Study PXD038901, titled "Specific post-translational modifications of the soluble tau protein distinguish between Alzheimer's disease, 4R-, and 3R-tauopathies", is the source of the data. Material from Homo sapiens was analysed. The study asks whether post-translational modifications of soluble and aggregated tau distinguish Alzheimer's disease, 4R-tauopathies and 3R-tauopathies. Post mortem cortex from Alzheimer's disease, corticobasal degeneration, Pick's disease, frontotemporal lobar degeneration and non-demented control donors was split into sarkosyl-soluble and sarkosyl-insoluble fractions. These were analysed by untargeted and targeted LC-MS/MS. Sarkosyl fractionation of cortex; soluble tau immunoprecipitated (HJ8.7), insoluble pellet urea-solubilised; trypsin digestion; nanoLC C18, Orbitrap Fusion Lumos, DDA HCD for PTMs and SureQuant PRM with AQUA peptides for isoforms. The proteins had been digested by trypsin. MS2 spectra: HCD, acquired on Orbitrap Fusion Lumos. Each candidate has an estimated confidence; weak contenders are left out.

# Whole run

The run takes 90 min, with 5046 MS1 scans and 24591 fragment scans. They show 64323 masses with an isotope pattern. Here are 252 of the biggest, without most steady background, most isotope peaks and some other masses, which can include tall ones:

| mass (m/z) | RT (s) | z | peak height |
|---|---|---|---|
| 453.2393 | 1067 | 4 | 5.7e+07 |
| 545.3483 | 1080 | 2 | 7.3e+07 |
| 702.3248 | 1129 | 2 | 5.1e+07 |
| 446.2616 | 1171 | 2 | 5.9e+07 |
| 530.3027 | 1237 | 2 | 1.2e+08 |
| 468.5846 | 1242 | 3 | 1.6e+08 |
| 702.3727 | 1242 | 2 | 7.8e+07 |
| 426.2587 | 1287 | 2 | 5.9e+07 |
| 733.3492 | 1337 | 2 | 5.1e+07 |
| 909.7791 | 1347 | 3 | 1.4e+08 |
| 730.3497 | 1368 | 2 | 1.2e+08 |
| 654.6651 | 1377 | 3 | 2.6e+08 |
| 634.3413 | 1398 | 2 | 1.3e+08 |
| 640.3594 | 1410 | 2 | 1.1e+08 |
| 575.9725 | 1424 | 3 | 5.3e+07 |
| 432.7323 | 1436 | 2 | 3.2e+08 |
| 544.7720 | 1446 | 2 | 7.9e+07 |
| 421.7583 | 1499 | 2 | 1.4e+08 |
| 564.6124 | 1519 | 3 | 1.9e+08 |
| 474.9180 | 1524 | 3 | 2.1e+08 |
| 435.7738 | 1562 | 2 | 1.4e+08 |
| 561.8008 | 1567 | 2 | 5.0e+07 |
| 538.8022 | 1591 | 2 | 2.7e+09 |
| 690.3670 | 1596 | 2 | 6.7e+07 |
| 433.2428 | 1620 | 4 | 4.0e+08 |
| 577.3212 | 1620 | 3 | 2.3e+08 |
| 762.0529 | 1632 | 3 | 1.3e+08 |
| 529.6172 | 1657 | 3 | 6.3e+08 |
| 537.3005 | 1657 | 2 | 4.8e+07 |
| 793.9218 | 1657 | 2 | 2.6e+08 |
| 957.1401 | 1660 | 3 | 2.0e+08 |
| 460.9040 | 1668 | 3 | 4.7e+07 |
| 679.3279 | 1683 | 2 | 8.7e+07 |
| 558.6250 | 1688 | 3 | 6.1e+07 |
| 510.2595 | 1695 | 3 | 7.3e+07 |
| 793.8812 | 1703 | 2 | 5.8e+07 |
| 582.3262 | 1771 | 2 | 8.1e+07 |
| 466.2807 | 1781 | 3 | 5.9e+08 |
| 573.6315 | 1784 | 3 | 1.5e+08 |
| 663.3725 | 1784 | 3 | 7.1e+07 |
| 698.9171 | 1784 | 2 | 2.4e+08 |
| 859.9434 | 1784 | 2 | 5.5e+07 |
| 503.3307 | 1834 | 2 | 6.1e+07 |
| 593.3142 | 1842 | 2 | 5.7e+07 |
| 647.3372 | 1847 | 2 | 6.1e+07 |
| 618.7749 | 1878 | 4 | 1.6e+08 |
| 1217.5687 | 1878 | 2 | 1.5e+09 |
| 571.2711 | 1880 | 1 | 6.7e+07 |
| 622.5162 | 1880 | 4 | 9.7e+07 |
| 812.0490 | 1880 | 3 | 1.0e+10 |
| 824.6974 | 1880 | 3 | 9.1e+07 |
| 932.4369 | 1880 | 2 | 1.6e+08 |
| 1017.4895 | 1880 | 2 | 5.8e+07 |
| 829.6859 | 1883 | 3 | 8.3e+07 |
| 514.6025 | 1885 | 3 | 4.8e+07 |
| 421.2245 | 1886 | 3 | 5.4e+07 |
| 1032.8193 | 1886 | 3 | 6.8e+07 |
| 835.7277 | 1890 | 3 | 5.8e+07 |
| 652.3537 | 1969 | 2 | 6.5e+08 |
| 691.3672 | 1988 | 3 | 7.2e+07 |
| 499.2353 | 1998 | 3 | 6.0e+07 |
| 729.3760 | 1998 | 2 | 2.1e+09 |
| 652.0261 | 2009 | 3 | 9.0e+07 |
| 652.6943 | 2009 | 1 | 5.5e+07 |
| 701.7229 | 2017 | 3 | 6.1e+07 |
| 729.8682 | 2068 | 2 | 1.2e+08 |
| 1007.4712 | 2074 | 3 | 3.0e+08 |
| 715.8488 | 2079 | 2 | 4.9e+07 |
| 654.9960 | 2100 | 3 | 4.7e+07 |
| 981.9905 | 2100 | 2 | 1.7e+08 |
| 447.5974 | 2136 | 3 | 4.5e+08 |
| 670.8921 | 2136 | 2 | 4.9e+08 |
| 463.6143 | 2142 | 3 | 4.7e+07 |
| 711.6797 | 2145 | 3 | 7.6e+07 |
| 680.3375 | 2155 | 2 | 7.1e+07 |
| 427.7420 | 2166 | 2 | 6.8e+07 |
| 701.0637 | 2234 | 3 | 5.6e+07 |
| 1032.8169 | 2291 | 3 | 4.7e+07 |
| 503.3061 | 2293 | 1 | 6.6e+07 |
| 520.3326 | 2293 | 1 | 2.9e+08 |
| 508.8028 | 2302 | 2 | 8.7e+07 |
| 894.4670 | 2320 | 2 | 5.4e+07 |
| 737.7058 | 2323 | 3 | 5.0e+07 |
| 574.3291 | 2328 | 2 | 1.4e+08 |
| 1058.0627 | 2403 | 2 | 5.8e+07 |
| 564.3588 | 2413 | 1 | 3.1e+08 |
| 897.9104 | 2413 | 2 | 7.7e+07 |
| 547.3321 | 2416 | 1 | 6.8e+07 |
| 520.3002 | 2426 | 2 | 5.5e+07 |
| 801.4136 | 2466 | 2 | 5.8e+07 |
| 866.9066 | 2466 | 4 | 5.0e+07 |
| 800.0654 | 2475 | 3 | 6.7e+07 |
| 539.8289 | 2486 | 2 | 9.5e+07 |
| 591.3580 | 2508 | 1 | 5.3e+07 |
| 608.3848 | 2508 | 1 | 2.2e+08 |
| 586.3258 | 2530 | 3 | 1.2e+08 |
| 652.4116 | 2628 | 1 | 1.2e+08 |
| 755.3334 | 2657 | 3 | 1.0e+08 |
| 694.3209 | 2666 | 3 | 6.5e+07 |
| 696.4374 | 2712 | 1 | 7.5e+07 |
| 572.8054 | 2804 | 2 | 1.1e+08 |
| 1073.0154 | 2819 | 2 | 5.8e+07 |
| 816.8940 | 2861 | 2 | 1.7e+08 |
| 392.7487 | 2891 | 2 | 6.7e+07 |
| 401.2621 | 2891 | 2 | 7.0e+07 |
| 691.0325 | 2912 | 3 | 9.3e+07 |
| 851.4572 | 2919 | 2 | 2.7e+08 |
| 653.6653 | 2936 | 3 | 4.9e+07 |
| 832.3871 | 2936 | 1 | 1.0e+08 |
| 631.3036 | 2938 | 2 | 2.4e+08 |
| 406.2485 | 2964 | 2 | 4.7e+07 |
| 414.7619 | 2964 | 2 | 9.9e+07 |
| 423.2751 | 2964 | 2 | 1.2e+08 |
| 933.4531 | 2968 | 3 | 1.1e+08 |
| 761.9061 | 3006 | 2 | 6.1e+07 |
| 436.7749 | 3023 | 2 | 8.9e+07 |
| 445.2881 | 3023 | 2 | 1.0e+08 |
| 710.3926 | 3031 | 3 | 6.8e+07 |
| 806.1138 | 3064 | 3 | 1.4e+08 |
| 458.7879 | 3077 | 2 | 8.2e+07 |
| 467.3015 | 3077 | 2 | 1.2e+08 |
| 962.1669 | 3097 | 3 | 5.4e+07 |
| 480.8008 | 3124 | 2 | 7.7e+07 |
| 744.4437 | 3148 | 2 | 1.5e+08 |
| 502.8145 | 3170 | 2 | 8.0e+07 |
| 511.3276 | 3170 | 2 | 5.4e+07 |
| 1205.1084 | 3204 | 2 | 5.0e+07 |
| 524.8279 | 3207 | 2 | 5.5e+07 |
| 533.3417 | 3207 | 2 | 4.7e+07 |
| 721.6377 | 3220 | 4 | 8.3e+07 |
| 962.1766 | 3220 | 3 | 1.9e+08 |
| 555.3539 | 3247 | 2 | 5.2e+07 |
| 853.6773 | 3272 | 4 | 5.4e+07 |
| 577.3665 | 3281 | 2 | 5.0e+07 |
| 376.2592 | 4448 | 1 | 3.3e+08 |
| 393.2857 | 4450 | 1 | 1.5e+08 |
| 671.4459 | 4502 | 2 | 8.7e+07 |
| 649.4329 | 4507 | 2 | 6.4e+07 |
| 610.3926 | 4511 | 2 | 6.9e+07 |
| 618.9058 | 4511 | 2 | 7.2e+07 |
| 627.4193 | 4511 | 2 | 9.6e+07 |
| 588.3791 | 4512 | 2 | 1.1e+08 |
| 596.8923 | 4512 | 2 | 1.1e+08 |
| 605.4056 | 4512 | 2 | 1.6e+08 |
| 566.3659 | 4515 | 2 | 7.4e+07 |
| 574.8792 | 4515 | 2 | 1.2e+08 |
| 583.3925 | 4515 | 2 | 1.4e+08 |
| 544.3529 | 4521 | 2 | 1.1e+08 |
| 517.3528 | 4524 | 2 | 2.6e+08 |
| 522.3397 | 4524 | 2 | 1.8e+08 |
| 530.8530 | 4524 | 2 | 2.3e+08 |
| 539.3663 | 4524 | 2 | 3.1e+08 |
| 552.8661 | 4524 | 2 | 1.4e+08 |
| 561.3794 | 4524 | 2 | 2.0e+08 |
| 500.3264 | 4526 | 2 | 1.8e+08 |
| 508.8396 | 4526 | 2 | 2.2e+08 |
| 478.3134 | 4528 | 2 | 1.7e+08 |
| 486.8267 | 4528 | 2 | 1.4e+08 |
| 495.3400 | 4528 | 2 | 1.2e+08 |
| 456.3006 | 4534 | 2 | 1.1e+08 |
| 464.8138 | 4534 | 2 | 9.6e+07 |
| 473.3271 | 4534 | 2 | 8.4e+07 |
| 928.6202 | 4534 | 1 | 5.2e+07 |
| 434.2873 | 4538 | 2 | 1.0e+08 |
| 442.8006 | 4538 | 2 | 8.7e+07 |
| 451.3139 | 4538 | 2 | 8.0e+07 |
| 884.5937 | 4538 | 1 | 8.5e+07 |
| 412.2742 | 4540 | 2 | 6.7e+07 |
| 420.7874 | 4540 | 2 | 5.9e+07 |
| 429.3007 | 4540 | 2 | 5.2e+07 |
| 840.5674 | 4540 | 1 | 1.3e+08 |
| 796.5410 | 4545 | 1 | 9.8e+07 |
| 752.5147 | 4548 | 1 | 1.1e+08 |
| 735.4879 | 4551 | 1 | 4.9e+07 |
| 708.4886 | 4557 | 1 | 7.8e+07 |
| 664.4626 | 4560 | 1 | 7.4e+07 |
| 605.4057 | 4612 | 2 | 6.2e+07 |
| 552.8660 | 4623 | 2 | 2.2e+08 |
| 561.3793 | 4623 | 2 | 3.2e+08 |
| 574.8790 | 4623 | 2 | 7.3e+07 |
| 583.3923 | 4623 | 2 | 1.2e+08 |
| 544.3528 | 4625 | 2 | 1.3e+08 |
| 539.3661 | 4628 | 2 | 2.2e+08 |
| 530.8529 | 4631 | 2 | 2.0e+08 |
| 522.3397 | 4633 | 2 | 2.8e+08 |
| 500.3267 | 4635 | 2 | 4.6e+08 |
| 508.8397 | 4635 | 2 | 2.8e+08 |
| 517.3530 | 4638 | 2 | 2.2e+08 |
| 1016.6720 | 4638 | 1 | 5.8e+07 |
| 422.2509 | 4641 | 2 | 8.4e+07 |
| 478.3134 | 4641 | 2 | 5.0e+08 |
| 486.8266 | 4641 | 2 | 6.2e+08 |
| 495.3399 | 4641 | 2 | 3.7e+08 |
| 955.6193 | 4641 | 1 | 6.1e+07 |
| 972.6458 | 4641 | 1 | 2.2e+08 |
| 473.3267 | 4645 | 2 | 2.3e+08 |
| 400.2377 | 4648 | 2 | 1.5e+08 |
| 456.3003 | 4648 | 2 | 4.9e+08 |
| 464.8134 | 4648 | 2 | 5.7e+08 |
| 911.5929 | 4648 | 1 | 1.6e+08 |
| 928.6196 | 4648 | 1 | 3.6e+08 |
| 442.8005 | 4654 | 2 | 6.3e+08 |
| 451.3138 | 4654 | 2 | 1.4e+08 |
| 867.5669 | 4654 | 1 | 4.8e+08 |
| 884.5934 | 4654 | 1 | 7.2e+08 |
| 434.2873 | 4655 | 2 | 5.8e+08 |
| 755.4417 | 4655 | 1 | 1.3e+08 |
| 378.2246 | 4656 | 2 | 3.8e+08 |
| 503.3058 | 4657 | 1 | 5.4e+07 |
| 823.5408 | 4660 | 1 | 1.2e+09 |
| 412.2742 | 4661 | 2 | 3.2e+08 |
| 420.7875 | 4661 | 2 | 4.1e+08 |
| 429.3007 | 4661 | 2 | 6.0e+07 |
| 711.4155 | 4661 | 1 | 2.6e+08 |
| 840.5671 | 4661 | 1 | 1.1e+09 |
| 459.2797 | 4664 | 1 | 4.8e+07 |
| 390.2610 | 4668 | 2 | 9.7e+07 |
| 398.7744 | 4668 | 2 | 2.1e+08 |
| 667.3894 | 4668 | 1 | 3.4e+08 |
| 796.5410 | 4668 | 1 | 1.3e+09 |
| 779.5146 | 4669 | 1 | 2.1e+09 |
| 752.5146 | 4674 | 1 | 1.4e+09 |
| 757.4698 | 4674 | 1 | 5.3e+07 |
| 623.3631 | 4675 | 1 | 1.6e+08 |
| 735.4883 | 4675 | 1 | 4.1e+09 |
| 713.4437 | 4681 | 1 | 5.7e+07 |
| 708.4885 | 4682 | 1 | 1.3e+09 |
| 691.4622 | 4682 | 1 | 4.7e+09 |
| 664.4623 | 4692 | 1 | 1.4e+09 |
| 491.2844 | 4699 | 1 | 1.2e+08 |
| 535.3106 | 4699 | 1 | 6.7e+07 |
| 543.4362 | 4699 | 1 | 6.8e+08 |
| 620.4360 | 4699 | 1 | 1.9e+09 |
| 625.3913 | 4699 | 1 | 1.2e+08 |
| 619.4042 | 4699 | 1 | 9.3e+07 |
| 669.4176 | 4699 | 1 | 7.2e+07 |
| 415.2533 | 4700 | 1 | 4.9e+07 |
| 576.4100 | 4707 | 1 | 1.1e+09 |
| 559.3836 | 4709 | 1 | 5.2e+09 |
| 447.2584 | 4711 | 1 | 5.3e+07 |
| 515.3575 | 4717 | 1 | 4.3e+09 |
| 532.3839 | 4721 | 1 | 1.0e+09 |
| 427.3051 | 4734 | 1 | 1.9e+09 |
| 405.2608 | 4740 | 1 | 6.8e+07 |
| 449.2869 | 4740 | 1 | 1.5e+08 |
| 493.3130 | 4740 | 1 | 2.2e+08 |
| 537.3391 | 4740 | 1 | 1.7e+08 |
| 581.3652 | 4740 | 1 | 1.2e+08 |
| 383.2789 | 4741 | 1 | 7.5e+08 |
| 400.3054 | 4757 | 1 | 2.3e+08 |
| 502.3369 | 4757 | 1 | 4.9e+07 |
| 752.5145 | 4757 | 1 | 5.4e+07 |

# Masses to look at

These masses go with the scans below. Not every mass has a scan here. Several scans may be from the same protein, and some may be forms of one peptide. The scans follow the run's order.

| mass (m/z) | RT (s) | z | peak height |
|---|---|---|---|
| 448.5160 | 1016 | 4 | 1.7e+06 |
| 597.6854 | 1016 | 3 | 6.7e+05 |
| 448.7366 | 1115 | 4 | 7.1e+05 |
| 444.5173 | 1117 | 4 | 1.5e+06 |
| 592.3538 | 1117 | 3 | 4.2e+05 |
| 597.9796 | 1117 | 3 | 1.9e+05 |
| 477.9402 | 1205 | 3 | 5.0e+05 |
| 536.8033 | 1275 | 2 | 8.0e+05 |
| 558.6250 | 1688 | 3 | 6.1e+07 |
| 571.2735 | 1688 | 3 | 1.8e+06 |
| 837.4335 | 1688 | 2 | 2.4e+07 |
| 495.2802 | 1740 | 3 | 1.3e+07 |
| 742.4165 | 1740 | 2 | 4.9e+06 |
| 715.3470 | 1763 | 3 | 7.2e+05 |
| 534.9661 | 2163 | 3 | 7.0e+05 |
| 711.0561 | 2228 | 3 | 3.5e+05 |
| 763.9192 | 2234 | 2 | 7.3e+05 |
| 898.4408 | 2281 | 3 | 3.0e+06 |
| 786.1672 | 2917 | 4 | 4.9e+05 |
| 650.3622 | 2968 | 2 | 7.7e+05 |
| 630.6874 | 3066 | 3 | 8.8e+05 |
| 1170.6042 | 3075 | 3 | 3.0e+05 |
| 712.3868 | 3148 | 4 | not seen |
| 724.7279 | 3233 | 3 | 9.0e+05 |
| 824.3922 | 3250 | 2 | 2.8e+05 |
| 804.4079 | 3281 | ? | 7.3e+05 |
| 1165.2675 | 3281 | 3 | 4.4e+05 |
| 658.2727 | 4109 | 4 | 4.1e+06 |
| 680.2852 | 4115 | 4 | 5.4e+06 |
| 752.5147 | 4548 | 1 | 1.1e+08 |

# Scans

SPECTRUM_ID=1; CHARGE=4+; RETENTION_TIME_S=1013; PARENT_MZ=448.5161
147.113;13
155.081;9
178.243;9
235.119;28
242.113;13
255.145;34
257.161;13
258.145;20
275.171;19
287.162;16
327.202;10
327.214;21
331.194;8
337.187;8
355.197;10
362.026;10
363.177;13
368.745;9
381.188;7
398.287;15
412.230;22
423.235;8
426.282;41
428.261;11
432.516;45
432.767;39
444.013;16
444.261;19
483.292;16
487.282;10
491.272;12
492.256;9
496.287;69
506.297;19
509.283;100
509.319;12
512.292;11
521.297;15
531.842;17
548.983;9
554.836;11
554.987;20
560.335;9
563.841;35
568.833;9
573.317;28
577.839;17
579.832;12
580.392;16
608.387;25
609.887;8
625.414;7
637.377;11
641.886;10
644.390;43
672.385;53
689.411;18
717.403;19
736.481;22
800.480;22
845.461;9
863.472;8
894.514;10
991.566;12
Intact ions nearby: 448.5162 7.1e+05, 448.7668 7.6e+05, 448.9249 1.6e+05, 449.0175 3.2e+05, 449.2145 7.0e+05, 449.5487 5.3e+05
Assigned peaks:
* 147.113 = y1 +K
* 275.171 = y2 +Q
* 412.230 = y3 +H
* 509.283 = y4 +P
* 255.145 = y4++
* 637.377 = y5 +K
* 894.514 = y8 +GSI
* 991.566 = y9 +P
* 496.287 = y9++
* 331.194 = y9+++
* 560.335 = y10++ +K
* 327.214 = b3 +RGL
* 426.282 = b4 +V
* 573.317 = b5 +M(ox)
* 287.162 = b5++
* 672.385 = b6 +V
* 800.480 = b7 +K
* 521.297 = b10++ +PGS
* 577.839 = b11++ +I
* 641.886 = b12++ +K
* 428.261 = b12+++
* 506.297 = b14+++ +PH
* 548.983 = b15+++ +Q
* 257.161 = y2-H2O
* 258.145 = y2-NH3
* 491.272 = y4-H2O
* 492.256 = y4-NH3
* 487.282 = y9-H2O++
* 509.319 = b5-CH4SO
* 608.387 = b6-CH4SO
* 736.481 = b7-CH4SO
* 512.292 = b10-H2O++
* 568.833 = b11-H2O++
* 398.287 = a4
* 644.390 = a6
* 432.516 = precursor-CH4SO++++
* 444.013 = precursor-H2O++++
* 444.261 = precursor-NH3++++
* 155.081 = int PG
* 235.119 = int PH
* 242.113 = int PGS
* 355.197 = int PGSI
* 363.177 = int PHQ
* 483.292 = int PGSIK
* 432.767 = precursor-CH4SO++++ isotope
Rank 1: RGLVM(ox)VKPGSIKPHQK (0.99)

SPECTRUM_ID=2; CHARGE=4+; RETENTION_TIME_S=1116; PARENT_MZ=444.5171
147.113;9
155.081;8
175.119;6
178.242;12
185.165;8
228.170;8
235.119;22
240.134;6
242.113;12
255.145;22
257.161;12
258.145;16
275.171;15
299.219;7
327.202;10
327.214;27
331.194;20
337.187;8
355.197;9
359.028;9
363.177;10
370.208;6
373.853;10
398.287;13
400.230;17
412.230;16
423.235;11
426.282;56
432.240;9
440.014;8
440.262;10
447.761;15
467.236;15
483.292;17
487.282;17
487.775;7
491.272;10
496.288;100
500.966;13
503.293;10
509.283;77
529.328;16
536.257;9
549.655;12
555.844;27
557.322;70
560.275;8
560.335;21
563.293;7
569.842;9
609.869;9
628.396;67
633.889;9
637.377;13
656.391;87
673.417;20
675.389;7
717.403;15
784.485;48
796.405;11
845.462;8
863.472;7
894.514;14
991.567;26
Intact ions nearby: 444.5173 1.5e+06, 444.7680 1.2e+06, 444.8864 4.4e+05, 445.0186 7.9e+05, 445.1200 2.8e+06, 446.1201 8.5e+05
Relative to scan 1, this peptide measures about 16.00 Da lighter. Recurring here: that scan's y4, y4++, y5, y8, y9, y9++, y9+++ and y10++. Moved by the same mass, divided by the ion's charge: scan 1's b5 to 557.322, b6 to 656.391, b7 to 784.485, b11++ to 569.842, b12++ to 633.889.
Assigned peaks:
* 147.113 = y1 +K
* 275.171 = y2 +Q
* 412.230 = y3 +H
* 509.283 = y4 +P
* 255.145 = y4++
* 637.377 = y5 +K
* 894.514 = y8 +GSI
* 447.761 = y8++
* 991.567 = y9 +P
* 496.288 = y9++
* 331.194 = y9+++
* 560.335 = y10++ +K
* 609.869 = y11++ +V
* 675.389 = y12++ +M
* 327.214 = b3 +RGL
* 426.282 = b4 +V
* 557.322 = b5 +M
* 656.391 = b6 +V
* 784.485 = b7 +K
* 569.842 = b11++
* 633.889 = b12++ +K
* 500.966 = b14+++ +PH
* 257.161 = y2-H2O
* 258.145 = y2-NH3
* 491.272 = y4-H2O
* 487.282 = y9-H2O++
* 487.775 = y9-NH3++
* 299.219 = a3
* 398.287 = a4
* 529.328 = a5
* 628.396 = a6
* 440.014 = precursor-H2O++++
* 440.262 = precursor-NH3++++
* 155.081 = int PG
* 228.170 = int VK
* 235.119 = int PH
* 242.113 = int PGS
* 355.197 = int PGSI
* 363.177 = int PHQ
* 370.208 = int KPGS
* 483.292 = int PGSIK
Rank 1: RGLVMVKPGSIKPHQK (0.99)

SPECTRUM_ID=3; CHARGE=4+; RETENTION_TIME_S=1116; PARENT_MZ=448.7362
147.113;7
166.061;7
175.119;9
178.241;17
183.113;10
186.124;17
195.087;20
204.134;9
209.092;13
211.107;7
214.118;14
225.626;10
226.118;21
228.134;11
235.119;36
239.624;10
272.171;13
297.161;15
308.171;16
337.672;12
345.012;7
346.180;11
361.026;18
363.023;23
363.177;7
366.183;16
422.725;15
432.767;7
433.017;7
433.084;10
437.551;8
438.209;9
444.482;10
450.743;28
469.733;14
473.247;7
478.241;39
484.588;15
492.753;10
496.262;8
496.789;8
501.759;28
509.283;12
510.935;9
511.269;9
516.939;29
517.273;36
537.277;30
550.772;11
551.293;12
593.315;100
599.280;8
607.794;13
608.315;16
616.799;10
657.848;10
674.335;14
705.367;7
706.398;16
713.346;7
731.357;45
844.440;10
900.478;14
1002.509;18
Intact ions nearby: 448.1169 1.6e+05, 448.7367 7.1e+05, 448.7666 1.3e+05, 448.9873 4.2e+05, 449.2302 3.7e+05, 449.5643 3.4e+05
Assigned peaks:
* 147.113 = y1 +K
* 204.134 = y2 +G
* 438.209 = y4 +D(-h2o)H
* 537.277 = y5 +V
* 674.335 = y6 +H
* 337.672 = y6++
* 731.357 = y7 +G
* 366.183 = y7++
* 844.440 = y8 +I
* 422.725 = y8++
* 473.247 = y9++ +T
* 1002.509 = y10 +G
* 501.759 = y10++
* 551.293 = y11++ +V
* 608.315 = y12++ +N
* 657.848 = y13++ +V
* 516.939 = y15+++ +PH
* 478.241 = b4
* 239.624 = b4++
* 346.180 = b6++ +VN
* 484.588 = b14+++
* 186.124 = y2-H2O
* 713.346 = y7-H2O
* 492.753 = y10-H2O++
* 226.118 = b2-H2O
* 444.482 = precursor-NH3++++
* 195.087 = int GH
* 214.118 = int VN
* 235.119 = int PH
* 308.171 = int IGH
* 517.273 = y15+++ isotope
Rank 1: DKPHVNVGTIGHVD(-h2o)HGK (0.85)

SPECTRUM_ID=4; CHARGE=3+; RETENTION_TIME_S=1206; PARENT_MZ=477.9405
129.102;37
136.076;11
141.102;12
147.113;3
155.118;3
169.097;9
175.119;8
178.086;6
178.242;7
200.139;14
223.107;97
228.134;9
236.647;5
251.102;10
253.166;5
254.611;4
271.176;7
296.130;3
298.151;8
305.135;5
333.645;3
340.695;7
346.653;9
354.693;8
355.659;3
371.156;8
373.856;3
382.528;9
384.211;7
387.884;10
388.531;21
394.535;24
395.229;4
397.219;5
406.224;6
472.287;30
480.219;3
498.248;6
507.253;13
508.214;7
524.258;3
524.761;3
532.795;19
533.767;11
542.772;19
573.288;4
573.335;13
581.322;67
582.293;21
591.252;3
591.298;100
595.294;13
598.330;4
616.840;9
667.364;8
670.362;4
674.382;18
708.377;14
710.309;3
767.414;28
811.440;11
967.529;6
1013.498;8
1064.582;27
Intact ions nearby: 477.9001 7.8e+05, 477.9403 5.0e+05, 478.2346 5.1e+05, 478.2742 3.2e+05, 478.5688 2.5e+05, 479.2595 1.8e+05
Assigned peaks:
* 175.119 = y1 +R
* 670.362 = y6
* 767.414 = y7 +P
* 384.211 = y7++
* 967.529 = y9 +SL
* 1064.582 = y10 +P
* 532.795 = y10++
* 581.322 = y11++ +P
* 387.884 = y11+++
* 616.840 = y12++ +A
* 200.139 = b2 +AK
* 271.176 = b3 +A
* 253.166 = b3-H2O
* 395.229 = int PPSL
* 480.219 = int PHSAS
Rank 1: AKAPPSLPHSASLR (0.99)

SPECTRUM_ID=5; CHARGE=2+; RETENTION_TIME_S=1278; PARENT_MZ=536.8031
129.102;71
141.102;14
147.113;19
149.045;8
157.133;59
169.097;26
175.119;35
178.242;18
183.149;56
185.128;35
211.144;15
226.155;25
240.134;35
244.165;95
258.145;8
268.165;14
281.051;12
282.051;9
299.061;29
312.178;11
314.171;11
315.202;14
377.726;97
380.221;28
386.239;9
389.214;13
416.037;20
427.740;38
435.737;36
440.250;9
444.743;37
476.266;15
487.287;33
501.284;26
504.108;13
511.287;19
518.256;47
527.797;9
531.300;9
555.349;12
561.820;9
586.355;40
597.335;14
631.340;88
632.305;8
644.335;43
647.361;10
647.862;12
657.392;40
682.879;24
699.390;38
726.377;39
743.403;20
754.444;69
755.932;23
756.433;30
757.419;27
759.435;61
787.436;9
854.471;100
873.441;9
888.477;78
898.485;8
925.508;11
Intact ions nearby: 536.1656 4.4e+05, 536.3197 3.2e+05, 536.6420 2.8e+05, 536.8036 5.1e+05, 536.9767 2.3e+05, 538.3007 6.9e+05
Assigned peaks:
* 175.119 = y1 +R
* 389.214 = y3 +VD
* 518.256 = y4 +E
* 631.340 = y5 +L
* 759.435 = y6 +K
* 380.221 = y6++
* 888.477 = y7 +E
* 444.743 = y7++
* 501.284 = y8++ +L
* 185.128 = b2 +AL
* 314.171 = b3 +E
* 555.349 = b5 +KL
* 898.485 = b8 +EVD
* 435.737 = y7-H2O++
* 157.133 = a2
* 527.797 = precursor-H2O++
Rank 1: ALEKLEVDR (0.99)

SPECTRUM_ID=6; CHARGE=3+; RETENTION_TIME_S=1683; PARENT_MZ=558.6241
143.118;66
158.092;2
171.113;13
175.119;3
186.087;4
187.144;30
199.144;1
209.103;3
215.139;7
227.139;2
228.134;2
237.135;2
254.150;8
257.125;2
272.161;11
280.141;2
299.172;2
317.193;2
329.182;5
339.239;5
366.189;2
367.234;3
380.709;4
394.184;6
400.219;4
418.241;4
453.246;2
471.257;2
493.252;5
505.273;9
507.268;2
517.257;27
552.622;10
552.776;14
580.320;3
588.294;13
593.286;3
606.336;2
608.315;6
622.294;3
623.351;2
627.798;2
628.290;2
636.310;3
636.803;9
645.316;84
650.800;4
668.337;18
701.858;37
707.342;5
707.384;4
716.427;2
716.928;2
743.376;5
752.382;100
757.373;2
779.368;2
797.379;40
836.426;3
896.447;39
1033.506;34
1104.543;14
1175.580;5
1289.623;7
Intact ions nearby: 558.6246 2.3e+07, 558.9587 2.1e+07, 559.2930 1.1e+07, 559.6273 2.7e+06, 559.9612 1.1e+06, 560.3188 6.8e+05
Assigned peaks:
* 175.119 = y1 +R
* 317.193 = y3 +AA
* 418.241 = y4 +T
* 505.273 = y5 +S
* 668.337 = y6 +Y
* 797.379 = y7 +E
* 896.447 = y8 +V
* 1033.506 = y9 +H
* 517.257 = y9++
* 1104.543 = y10 +A
* 552.776 = y10++
* 1175.580 = y11 +A
* 588.294 = y11++
* 1289.623 = y12 +N
* 645.316 = y12++
* 701.858 = y13++ +I
* 752.382 = y14++ +T
* 171.113 = b2 +GI
* 272.161 = b3 +T
* 158.092 = y1-NH3
* 779.368 = y7-H2O
* 636.310 = y12-H2O++
* 636.803 = y12-NH3++
* 743.376 = y14-H2O++
* 254.150 = b3-H2O
* 367.234 = b4-H2O
* 623.351 = b7-H2O
* 380.709 = b8-H2O++
* 143.118 = a2
* 552.622 = precursor-H2O+++
* 186.087 = int NA
* 187.144 = int IT-CO
* 209.103 = int AH
* 215.139 = int IT
* 228.134 = int IN
* 237.135 = int HV
* 257.125 = int NAA
* 280.141 = int AAH
* 299.172 = int INA
* 329.182 = int TIN
* 394.184 = int NAAH
* 400.219 = int TINA
Rank 1: GITINAAHVEYSTAAR (0.99)

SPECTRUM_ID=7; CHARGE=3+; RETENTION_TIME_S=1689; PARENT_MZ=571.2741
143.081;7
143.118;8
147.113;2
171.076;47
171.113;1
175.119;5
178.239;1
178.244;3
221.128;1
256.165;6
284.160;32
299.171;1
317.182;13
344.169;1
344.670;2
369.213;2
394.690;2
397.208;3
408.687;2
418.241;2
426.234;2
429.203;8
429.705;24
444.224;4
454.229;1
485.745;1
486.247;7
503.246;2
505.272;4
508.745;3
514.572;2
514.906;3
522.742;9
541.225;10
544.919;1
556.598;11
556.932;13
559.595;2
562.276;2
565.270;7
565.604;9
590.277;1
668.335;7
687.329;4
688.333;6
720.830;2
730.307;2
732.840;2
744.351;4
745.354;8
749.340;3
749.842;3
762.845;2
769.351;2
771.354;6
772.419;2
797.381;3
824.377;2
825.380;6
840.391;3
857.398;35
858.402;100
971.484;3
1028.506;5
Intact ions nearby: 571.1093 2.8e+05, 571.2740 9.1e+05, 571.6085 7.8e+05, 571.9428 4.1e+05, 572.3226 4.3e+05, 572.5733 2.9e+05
Assigned peaks: none made
Rank 1: none found

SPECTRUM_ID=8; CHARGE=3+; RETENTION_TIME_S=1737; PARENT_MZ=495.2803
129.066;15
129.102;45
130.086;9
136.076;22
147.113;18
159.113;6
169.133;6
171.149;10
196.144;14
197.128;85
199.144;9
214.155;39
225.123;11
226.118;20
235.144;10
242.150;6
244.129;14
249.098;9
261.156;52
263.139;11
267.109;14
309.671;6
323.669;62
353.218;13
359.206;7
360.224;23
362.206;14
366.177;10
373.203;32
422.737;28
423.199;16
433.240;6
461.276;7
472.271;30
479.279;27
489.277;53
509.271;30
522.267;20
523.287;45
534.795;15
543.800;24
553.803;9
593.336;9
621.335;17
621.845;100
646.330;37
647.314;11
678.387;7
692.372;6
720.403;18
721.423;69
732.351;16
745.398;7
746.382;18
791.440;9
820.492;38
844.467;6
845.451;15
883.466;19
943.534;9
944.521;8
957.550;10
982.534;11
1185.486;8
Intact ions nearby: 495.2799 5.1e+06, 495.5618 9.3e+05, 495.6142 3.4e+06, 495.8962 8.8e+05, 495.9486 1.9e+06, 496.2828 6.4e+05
Assigned peaks:
* 147.113 = y1 +K
* 261.156 = y2 +N
* 360.224 = y3 +V
* 523.287 = y4 +Y
* 721.423 = y6 +VV
* 820.492 = y7 +V
* 957.550 = y8 +H
* 479.279 = y8++
* 543.800 = y9++ +E
* 593.336 = y10++ +V
* 621.845 = y11++ +G
* 678.387 = y12++ +I
* 242.150 = b2 +QI
* 129.102 = y1-H2O
* 130.086 = y1-NH3
* 244.129 = y2-NH3
* 534.795 = y9-H2O++
* 225.123 = b2-NH3
* 509.271 = b5-H2O
* 646.330 = b6-H2O
* 647.314 = b6-NH3
* 323.669 = b6-H2O++
* 745.398 = b7-H2O
* 746.382 = b7-NH3
* 373.203 = b7-H2O++
* 844.467 = b8-H2O
* 845.451 = b8-NH3
* 422.737 = b8-H2O++
* 943.534 = b9-H2O
* 944.521 = b9-NH3
* 472.271 = b9-H2O++
* 553.803 = b10-H2O++
* 214.155 = a2
* 489.277 = precursor-H2O+++
* 171.149 = int VV-CO
* 199.144 = int VV
* 235.144 = int VY-CO
* 249.098 = int EH-H2O
* 263.139 = int VY
* 267.109 = int EH
* 362.206 = int VVY
* 366.177 = int VEH
* 423.199 = int GVEH
* 461.276 = int VVVY
* 136.076 = imm Y
Rank 1: QIGVEHVVVYVNK (0.99)

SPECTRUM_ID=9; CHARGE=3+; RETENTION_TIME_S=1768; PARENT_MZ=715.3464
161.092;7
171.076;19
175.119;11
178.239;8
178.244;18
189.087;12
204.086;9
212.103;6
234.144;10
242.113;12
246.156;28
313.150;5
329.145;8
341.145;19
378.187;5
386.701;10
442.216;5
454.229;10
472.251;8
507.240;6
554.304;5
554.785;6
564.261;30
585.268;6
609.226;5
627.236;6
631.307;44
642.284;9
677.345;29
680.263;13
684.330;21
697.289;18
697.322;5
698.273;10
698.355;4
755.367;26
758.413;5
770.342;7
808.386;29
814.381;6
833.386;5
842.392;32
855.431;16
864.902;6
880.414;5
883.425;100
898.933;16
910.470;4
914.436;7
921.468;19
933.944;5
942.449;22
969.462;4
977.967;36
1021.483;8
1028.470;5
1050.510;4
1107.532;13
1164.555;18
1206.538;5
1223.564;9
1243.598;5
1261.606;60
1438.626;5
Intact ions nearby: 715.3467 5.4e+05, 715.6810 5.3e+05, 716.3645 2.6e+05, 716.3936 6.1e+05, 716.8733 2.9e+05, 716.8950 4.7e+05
Assigned peaks: none made
Rank 1: unassigned

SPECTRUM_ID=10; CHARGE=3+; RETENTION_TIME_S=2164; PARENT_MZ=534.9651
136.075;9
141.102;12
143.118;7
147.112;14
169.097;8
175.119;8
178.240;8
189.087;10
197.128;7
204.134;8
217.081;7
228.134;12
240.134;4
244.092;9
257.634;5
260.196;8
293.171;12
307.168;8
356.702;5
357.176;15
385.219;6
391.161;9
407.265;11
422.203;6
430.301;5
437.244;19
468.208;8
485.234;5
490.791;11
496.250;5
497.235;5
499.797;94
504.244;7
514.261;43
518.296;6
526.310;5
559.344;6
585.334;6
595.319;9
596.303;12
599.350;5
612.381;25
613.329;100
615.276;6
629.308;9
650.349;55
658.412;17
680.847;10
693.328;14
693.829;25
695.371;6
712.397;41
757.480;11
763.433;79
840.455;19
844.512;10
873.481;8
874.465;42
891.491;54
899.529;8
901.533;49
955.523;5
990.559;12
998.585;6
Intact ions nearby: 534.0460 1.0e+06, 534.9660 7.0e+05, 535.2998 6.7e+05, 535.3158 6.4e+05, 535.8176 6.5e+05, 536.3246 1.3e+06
Assigned peaks:
* 147.112 = y1 +K
* 260.196 = y2 +L
* 407.265 = y3 +F
* 204.134 = y3++
* 650.349 = y5 +DQ
* 763.433 = y6 +I
* 891.491 = y7 +Q
* 990.559 = y8 +V
* 385.219 = b3 +KQQ
* 514.261 = b4 +E
* 257.634 = b4++
* 613.329 = b5 +V
* 307.168 = b5++
* 712.397 = b6 +V
* 356.702 = b6++
* 840.455 = b7 +Q
* 518.296 = y4-NH3
* 873.481 = y7-H2O
* 874.465 = y7-NH3
* 437.244 = y7-H2O++
* 240.134 = b2-NH3
* 496.250 = b4-H2O
* 497.235 = b4-NH3
* 595.319 = b5-H2O
* 596.303 = b5-NH3
* 695.371 = b6-NH3
* 585.334 = a5
* 228.134 = int VQ
* 244.092 = int DQ
* 357.176 = int QEV
* 391.161 = int DQF
* 485.234 = int QQEV
* 504.244 = int IDQF
Rank 1: KQQEVVQIDQFLK (0.99)

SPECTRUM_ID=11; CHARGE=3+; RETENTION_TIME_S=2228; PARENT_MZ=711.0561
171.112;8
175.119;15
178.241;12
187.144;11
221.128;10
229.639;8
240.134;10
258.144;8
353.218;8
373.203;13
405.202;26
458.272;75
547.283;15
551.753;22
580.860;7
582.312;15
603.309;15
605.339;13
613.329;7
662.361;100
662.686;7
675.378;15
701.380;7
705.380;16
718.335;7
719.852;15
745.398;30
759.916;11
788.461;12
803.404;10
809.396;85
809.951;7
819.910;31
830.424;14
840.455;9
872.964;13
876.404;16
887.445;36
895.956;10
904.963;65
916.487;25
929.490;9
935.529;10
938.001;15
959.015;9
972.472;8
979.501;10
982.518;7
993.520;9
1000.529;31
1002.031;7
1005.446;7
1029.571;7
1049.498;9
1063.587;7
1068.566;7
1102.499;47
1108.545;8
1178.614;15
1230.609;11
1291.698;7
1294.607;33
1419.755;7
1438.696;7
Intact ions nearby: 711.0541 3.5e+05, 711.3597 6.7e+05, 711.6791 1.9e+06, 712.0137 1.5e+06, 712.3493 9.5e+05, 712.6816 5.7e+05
Compared with scan 10, the neutral mass is about 528.27 Da heavier. Recurring here: that scan's b5 and b7. Shifted by that mass: scan 10's y1 to 675.378 (y6 here), y2 to 788.461 (y7 here), y3 to 935.529 (y8 here), y5 to 1178.614 (y10 here), y6 to 1291.698 (y11 here).
Assigned peaks:
* 175.119 = y1 +R
* 547.283 = y5
* 675.378 = y6 +K
* 788.461 = y7 +L
* 935.529 = y8 +F
* 1063.587 = y9 +Q
* 1178.614 = y10 +D
* 1291.698 = y11 +I
* 1419.755 = y12 +Q
* 759.916 = y13++ +V
* 938.001 = y16++ +QEV
* 1002.031 = y17++ +Q
* 613.329 = b5
* 840.455 = b7 +VQ
* 1068.566 = b9 +ID
* 701.380 = y12-H2O++
* 929.490 = y16-NH3++
* 993.520 = y17-NH3++
* 240.134 = b2-NH3
* 705.380 = precursor-NH3+++
Rank 1: KQQEVVQIDQFLKETAAR (0.99)

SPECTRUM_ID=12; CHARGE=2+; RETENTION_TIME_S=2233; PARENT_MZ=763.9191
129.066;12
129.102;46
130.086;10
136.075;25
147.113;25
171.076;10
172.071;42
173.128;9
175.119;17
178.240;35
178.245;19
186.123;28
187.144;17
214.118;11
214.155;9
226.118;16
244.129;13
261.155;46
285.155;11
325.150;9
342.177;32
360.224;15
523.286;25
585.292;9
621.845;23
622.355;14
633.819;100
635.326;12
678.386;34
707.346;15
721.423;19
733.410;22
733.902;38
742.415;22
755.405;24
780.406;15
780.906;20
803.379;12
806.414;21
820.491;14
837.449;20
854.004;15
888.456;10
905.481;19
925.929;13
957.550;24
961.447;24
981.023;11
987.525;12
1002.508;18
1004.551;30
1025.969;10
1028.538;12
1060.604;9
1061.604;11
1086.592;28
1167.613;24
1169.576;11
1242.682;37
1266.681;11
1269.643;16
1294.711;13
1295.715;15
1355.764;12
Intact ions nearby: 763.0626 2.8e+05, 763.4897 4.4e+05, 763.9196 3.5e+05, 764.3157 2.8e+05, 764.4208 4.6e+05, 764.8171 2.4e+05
Against scan 8, the neutral mass is about 43.00 Da heavier. The peaks in common include scan 8's y2, y3, y4, y6, y7, y8, y11++ and y12++. Moved by the same mass: that scan's b2 to 285.155.
Assigned peaks:
* 147.113 = y1 +K
* 261.155 = y2 +N
* 360.224 = y3 +V
* 523.286 = y4 +Y
* 622.355 = y5 +V
* 721.423 = y6 +V
* 820.491 = y7 +V
* 957.550 = y8 +H
* 1086.592 = y9 +E
* 1242.682 = y11 +GV
* 621.845 = y11++
* 1355.764 = y12 +I
* 678.386 = y12++
* 172.071 = b1 +(carb)-Q
* 285.155 = b2 +I
* 342.177 = b3 +G
* 707.346 = b6 +VEH
* 806.414 = b7 +V
* 905.481 = b8 +V
* 1004.551 = b9 +V
* 1167.613 = b10 +Y
* 1266.681 = b11 +V
* 129.102 = y1-H2O
* 130.086 = y1-NH3
* 244.129 = y2-NH3
* 325.150 = b3-NH3
* 888.456 = b8-NH3
* 987.525 = b9-NH3
* 755.405 = precursor-NH3++
* 186.123 = int VN-CO
* 214.118 = int VN
* 136.075 = imm Y
Rank 1: (carb)-QIGVEHVVVYVNK (0.85)

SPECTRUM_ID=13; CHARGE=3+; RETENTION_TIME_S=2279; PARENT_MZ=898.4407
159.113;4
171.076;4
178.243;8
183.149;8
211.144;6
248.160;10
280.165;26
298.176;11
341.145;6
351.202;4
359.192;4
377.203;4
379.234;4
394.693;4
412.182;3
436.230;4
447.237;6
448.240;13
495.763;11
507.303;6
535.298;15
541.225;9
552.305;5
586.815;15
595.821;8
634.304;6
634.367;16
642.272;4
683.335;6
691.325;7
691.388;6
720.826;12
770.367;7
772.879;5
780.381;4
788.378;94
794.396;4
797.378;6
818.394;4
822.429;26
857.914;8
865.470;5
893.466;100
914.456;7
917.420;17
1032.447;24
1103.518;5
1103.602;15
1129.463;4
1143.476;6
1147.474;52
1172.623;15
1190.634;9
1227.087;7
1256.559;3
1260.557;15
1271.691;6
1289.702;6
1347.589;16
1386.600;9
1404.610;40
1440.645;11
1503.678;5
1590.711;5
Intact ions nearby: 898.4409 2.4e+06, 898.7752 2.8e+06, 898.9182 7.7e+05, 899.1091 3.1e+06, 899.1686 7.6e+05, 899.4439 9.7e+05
Assigned peaks:
* 248.160 = y2 +TK
* 377.203 = y3 +E
* 448.240 = y4 +A
* 634.304 = y6 +GE
* 691.325 = y7 +G
* 788.378 = y8 +P
* 394.693 = y8++
* 917.420 = y9 +E
* 1032.447 = y10 +D
* 1147.474 = y11 +D
* 1260.557 = y12 +L
* 1347.589 = y13 +S
* 1404.610 = y14 +G
* 1503.678 = y15 +V
* 1590.711 = y16 +S
* 436.230 = b4
* 535.298 = b5 +V
* 634.367 = b6 +V
* 691.388 = b7 +G
* 822.429 = b8 +M
* 893.466 = b9 +A
* 447.237 = b9++
* 495.763 = b10++ +P
* 1103.602 = b11 +L
* 552.305 = b11++
* 1190.634 = b12 +S
* 595.821 = b12++
* 1289.702 = b13 +V
* 359.192 = y3-H2O
* 770.367 = y8-H2O
* 1129.463 = y11-H2O
* 1386.600 = y14-H2O
* 1172.623 = b12-H2O
* 586.815 = b12-H2O++
* 1271.691 = b13-H2O
* 507.303 = a5
* 865.470 = a9
* 183.149 = int PL-CO
* 211.144 = int PL
* 280.165 = int PLS-H2O
* 298.176 = int PLS
* 341.145 = int EPGG
* 412.182 = int PGGEA
* 541.225 = int PGGEAE
Rank 1: LGQHVVGMAPLSVGSLDDEPGGEAETK (0.99)

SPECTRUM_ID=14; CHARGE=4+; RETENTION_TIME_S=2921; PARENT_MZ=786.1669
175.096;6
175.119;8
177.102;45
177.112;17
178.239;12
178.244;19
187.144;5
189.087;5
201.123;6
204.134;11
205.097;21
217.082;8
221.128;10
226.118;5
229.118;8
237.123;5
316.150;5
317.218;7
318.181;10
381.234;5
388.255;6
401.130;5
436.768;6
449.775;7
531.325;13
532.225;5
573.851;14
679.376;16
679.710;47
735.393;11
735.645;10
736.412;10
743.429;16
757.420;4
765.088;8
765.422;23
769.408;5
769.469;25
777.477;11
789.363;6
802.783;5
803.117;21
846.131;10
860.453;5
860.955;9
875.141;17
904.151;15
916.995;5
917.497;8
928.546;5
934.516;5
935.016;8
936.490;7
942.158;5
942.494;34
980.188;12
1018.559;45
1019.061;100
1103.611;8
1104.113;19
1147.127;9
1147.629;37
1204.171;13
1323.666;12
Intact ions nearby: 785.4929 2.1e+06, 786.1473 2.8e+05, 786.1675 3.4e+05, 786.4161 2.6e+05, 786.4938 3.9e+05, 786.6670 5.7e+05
Assigned peaks: none made
Rank 1: none found

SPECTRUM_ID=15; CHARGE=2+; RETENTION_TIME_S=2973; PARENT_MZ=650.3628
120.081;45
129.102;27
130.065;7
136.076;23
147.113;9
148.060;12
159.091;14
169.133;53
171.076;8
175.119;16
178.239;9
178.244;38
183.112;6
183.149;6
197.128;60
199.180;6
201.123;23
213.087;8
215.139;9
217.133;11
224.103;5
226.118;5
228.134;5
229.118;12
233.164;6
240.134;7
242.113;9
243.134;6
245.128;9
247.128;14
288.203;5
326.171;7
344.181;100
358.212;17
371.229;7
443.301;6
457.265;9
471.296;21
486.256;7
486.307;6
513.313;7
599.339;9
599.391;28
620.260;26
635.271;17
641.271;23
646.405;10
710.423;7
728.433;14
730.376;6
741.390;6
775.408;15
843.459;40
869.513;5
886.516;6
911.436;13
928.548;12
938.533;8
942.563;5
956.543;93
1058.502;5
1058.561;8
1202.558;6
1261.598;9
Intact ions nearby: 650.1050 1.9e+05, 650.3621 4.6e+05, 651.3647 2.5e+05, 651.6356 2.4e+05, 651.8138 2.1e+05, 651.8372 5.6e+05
Assigned peaks:
* 148.060 = y1 +E
* 247.128 = y2 +V
* 344.181 = y3 +P
* 457.265 = y4 +L
* 942.563 = y8
* 229.118 = b2 +DL
* 486.256 = b4 +EK
* 730.376 = b6 +PF
* 843.459 = b7 +L
* 956.543 = b8 +L
* 326.171 = y3-H2O
* 938.533 = b8-H2O
* 201.123 = a2
* 928.548 = a8
* 358.212 = int PFL
* 371.229 = int LEK
* 471.296 = int PFLL
* 486.307 = int KPFL
* 120.081 = imm F
Rank 1: DLEKPFLLPVE (0.99)

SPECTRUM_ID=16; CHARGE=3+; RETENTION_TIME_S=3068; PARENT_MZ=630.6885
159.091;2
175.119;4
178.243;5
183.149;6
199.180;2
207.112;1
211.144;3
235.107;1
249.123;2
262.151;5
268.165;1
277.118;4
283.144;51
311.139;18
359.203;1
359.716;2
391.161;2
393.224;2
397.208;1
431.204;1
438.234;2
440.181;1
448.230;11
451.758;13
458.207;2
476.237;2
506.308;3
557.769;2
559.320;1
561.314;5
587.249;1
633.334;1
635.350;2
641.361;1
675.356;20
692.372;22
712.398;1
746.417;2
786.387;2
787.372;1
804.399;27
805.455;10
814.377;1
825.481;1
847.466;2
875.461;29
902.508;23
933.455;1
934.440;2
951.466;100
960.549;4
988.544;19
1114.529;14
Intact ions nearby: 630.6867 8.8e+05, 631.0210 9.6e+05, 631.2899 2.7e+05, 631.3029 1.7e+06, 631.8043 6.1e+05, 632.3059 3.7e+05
Assigned peaks:
* 175.119 = y1 +R
* 393.224 = y3 +FA
* 506.308 = y4 +L
* 635.350 = y5 +E
* 692.372 = y6 +G
* 805.455 = y7 +L
* 902.508 = y8 +P
* 451.758 = y8++
* 235.107 = b2 +YA
* 633.334 = b5 +LRE
* 746.417 = b6 +I
* 875.461 = b7 +E
* 438.234 = b7++
* 988.544 = b8 +I
* 207.112 = a2
* 847.466 = a7
* 960.549 = a8
* 268.165 = int PLG
* 397.208 = int PLGE
Rank 1: YALREIEIPLGELFAR (0.99)
Apparently also in the isolation window: FYFENLWSR, 2+, precursor 631.30. Ions: y2 262.151, b2 311.139, y3 448.230, b3 458.207, y4 561.314, b4 587.249, y5 675.356, y6 804.399, b6 814.377, y7 951.466, y8 1114.529

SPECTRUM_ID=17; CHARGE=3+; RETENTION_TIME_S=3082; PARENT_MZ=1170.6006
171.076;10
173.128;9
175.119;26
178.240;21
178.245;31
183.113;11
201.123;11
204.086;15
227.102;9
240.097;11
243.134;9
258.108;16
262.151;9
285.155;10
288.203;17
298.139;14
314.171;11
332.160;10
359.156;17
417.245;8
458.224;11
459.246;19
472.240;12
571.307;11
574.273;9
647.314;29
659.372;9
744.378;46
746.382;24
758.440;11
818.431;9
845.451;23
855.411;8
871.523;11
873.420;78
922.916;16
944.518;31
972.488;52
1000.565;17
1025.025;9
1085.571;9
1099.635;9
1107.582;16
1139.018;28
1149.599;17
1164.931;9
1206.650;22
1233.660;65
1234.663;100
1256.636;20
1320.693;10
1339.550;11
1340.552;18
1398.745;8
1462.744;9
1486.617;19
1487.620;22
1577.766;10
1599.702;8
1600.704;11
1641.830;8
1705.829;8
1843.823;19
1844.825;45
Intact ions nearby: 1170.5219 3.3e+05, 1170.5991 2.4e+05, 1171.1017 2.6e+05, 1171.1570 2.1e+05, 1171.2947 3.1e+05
Assigned peaks:
* 175.119 = y1 +R
* 288.203 = y2 +I
* 417.245 = y3 +E
* 659.372 = y5 +EL
* 758.440 = y6 +V
* 871.523 = y7 +L
* 1000.565 = y8 +E
* 1099.635 = y9 +V
* 1462.744 = y12 +SEM(ox)
* 1577.766 = y13 +D
* 1705.829 = y14 +Q
* 647.314 = b6
* 746.382 = b7 +V
* 845.451 = b8 +V
* 944.518 = b9 +V
* 1107.582 = b10 +Y
* 1206.650 = b11 +V
* 1320.693 = b12 +N
* 1398.745 = y12-CH4SO
* 1641.830 = y14-CH4SO
* 1164.931 = precursor-NH3+++
* 258.108 = int ADA
Rank 1: (pyro)-QIGVEHVVVYVNKADAVQDSEM(ox)VELVELEIR (0.99)

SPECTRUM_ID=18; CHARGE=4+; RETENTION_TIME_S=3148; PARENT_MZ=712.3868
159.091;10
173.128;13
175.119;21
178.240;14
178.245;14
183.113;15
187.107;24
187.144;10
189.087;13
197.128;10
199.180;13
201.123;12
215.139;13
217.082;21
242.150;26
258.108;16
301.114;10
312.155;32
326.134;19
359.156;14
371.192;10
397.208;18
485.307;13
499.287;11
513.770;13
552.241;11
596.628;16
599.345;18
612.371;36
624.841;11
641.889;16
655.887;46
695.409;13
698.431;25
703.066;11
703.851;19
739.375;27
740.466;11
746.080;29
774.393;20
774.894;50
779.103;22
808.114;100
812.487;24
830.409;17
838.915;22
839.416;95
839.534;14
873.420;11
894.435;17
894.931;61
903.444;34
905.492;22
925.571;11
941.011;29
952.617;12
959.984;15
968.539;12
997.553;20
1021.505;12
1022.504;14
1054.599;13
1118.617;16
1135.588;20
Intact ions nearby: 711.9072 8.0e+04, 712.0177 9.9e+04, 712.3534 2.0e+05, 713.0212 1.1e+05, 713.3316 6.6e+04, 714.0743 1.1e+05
Assigned peaks:
* 175.119 = y1 +R
* 513.770 = y8++
* 905.492 = y15++
* 941.011 = y16++ +A
* 997.553 = y17++ +L
* 703.066 = y18+++ +L
* 1118.617 = y19++ +E
* 746.080 = y19+++
* 779.103 = y20+++ +V
* 808.114 = y21+++ +S
* 326.134 = b3 +(pyro)-QVD
* 183.113 = a2
* 371.192 = int QEL
Rank 1: (pyro)-QVDVSVELLASLKQDLVHKEQELSR (0.90)

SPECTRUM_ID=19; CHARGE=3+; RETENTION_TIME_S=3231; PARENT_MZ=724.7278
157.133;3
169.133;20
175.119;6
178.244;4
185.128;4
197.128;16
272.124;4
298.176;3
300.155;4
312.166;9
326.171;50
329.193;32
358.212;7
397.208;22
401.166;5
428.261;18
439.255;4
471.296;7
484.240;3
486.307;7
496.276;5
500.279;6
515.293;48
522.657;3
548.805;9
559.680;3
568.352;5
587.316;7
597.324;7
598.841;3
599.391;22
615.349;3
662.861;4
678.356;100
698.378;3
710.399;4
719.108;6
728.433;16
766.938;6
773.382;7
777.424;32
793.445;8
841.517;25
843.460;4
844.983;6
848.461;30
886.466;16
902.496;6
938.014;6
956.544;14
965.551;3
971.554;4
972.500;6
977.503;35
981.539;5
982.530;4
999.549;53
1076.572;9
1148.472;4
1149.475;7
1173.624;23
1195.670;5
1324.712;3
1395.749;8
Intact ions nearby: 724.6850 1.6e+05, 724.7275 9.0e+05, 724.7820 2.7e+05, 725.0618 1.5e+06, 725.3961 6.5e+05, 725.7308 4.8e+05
Assigned peaks:
* 175.119 = y1 +R
* 329.193 = y3 +PG
* 428.261 = y4 +V
* 515.293 = y5 +S
* 678.356 = y6 +Y
* 777.424 = y7 +V
* 848.461 = y8 +A
* 977.503 = y9 +E
* 1076.572 = y10 +V
* 1173.624 = y11 +P
* 587.316 = y11++
* 272.124 = b2 +(carb)-DL
* 401.166 = b3 +E
* 773.382 = b6 +KPF
* 886.466 = b7 +L
* 999.549 = b8 +L
* 500.279 = b8++
* 548.805 = b9++ +P
* 1195.670 = b10 +V
* 1324.712 = b11 +E
* 662.861 = b11++
* 1395.749 = b12 +A
* 698.378 = b12++
* 312.166 = y3-NH3
* 981.539 = b8-H2O
* 982.530 = b8-NH3
* 971.554 = a8
* 169.133 = int PV-CO
* 197.128 = int PV
* 300.155 = int VEA
* 326.171 = int PVE
* 358.212 = int PFL
* 397.208 = int PVEA
* 439.255 = int LPVE
* 471.296 = int PFLL
* 486.307 = int KPFL
* 496.276 = int PVEAV
* 568.352 = int PFLLP
Rank 1: (carb)-DLEKPFLLPVEAVYSVPGR (0.50)

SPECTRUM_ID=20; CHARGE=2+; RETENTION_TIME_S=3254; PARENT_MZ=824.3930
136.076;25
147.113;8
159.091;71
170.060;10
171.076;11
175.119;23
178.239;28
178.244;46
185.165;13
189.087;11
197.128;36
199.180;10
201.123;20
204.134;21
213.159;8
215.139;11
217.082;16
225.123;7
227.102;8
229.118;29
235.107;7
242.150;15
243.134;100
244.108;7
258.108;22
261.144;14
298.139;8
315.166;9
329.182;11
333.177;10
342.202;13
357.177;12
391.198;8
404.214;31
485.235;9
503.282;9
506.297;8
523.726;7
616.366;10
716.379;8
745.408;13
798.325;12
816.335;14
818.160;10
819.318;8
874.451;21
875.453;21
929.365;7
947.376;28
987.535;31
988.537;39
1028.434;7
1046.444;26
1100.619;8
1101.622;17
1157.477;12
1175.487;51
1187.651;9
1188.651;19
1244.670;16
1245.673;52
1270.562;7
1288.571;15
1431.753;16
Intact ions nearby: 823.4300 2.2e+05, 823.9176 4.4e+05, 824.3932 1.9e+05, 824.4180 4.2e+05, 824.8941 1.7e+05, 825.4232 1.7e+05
Assigned peaks:
* 261.144 = y2 +EL
* 258.108 = b3 +ADA
* 357.177 = b4 +V
* 485.235 = b5 +Q
* 816.335 = b8 +DSE
* 947.376 = b9 +M
* 1046.444 = b10 +V
* 1175.487 = b11 +E
* 1288.571 = b12 +L
* 243.134 = y2-H2O
* 342.202 = y3-H2O
* 798.325 = b8-H2O
* 929.365 = b9-H2O
* 1028.434 = b10-H2O
* 1157.477 = b11-H2O
* 1270.562 = b12-H2O
* 329.182 = a4
Rank 1: ADAVQDSEMVELVEL (0.99)

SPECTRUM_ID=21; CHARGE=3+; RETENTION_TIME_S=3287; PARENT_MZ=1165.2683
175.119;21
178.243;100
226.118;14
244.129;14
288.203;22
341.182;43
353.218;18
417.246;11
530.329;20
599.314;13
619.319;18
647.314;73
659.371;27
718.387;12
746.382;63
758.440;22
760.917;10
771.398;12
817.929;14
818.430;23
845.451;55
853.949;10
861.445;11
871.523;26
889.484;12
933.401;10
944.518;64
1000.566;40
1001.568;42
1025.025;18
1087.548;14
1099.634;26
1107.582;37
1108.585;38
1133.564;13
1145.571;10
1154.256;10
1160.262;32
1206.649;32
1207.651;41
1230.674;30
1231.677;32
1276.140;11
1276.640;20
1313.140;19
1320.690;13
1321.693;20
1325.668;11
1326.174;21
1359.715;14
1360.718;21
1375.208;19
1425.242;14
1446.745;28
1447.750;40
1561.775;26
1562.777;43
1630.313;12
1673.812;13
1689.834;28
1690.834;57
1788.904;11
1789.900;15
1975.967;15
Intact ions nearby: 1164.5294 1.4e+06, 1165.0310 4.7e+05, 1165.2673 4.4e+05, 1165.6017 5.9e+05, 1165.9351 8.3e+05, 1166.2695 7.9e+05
Compared with scan 17, the neutral mass is about 16.00 Da lighter. The peaks in common include that scan's y1, y2, y3, y5, y6, y7, y8 and y9. Shifted by that mass: scan 17's y12 to 1446.745, y13 to 1561.775, y14 to 1689.834.
Assigned peaks:
* 175.119 = y1 +R
* 288.203 = y2 +I
* 417.246 = y3 +E
* 530.329 = y4 +L
* 659.371 = y5 +E
* 758.440 = y6 +V
* 871.523 = y7 +L
* 1000.566 = y8 +E
* 1099.634 = y9 +V
* 1230.674 = y10 +M
* 1359.715 = y11 +E
* 1446.745 = y12 +S
* 1561.775 = y13 +D
* 1689.834 = y14 +Q
* 1788.904 = y15 +V
* 1087.548 = y19++
* 647.314 = b6
* 746.382 = b7 +V
* 845.451 = b8 +V
* 944.518 = b9 +V
* 1107.582 = b10 +Y
* 1206.649 = b11 +V
* 1320.690 = b12 +N
* 817.929 = b15++ +KAD
* 619.319 = a6
* 718.387 = a7
* 818.430 = b15++ isotope
* 1001.568 = y8 isotope
* 1108.585 = b10 isotope
* 1207.651 = b11 isotope
* 1231.677 = y10 isotope
* 1321.693 = b12 isotope
* 1360.718 = y11 isotope
* 1447.750 = y12 isotope
* 1562.777 = y13 isotope
* 1789.900 = y15 isotope
Rank 1: (pyro)-QIGVEHVVVYVNKADAVQDSEMVELVELEIR (0.99)

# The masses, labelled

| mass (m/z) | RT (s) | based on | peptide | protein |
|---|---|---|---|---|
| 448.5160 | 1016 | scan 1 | RGLVM(ox)VKPGSIKPHQK | TUFM |
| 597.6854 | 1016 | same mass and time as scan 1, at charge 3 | RGLVM(ox)VKPGSIKPHQK | TUFM |
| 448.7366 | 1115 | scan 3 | DKPHVNVGTIGHVD(-h2o)HGK | TUFM |
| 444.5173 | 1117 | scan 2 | RGLVMVKPGSIKPHQK | TUFM |
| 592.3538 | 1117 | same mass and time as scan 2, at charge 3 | RGLVMVKPGSIKPHQK | TUFM |
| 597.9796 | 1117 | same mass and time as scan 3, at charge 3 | DKPHVNVGTIGHVD(-h2o)HGK | TUFM |
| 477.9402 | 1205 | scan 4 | AKAPPSLPHSASLR | RASAL2 |
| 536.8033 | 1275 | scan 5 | ALEKLEVDR | FBXO41 |
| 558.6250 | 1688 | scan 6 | GITINAAHVEYSTAAR | TUFM |
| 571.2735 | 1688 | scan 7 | unknown | - |
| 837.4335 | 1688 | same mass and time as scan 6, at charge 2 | GITINAAHVEYSTAAR | TUFM |
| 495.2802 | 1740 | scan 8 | QIGVEHVVVYVNK | TUFM |
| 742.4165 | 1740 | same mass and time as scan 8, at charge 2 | QIGVEHVVVYVNK | TUFM |
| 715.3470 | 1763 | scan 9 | unknown | - |
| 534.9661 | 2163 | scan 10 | KQQEVVQIDQFLK | FBXO41 |
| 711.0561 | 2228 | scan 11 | KQQEVVQIDQFLKETAAR | FBXO41 |
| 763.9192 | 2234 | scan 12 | (carb)-QIGVEHVVVYVNK | TUFM |
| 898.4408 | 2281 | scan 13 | LGQHVVGMAPLSVGSLDDEPGGEAETK | TSFM |
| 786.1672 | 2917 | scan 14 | unknown | - |
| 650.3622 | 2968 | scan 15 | DLEKPFLLPVE | TUFM |
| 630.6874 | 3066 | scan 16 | YALREIEIPLGELFAR | FBXO41 |
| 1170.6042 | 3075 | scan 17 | (pyro)-QIGVEHVVVYVNKADAVQDSEM(ox)VELVELEIR | TUFM |
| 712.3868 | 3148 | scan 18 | (pyro)-QVDVSVELLASLKQDLVHKEQELSR | FBXO41 |
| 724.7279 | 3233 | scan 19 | (carb)-DLEKPFLLPVEAVYSVPGR (uncertain) | TUFM, if the peptide is right |
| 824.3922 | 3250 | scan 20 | ADAVQDSEMVELVEL | TUFM |
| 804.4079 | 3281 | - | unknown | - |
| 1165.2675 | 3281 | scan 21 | (pyro)-QIGVEHVVVYVNKADAVQDSEMVELVELEIR | TUFM |
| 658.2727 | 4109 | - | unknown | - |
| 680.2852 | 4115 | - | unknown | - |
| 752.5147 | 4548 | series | probably a PEG-type polymer or detergent, in a series with steps of C2H4O | - |

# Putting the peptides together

- Scans 1, 2, 3, 6, 8, 12, 15, 17, 20 and 21: 7 peptides of Elongation factor Tu, mitochondrial (TUFM, P49411). These scans cover residues 57-73, 108-123, 173-203, 256-266 and 339-354 of its 455 residues. Scan 19 may belong here too.
- Scans 5, 10, 11, 16 and 18: 5 peptides of F-box only protein 41 (FBXO41, Q8TF61). These scans cover residues 145-160, 209-217 and 275-317 of its 875 residues.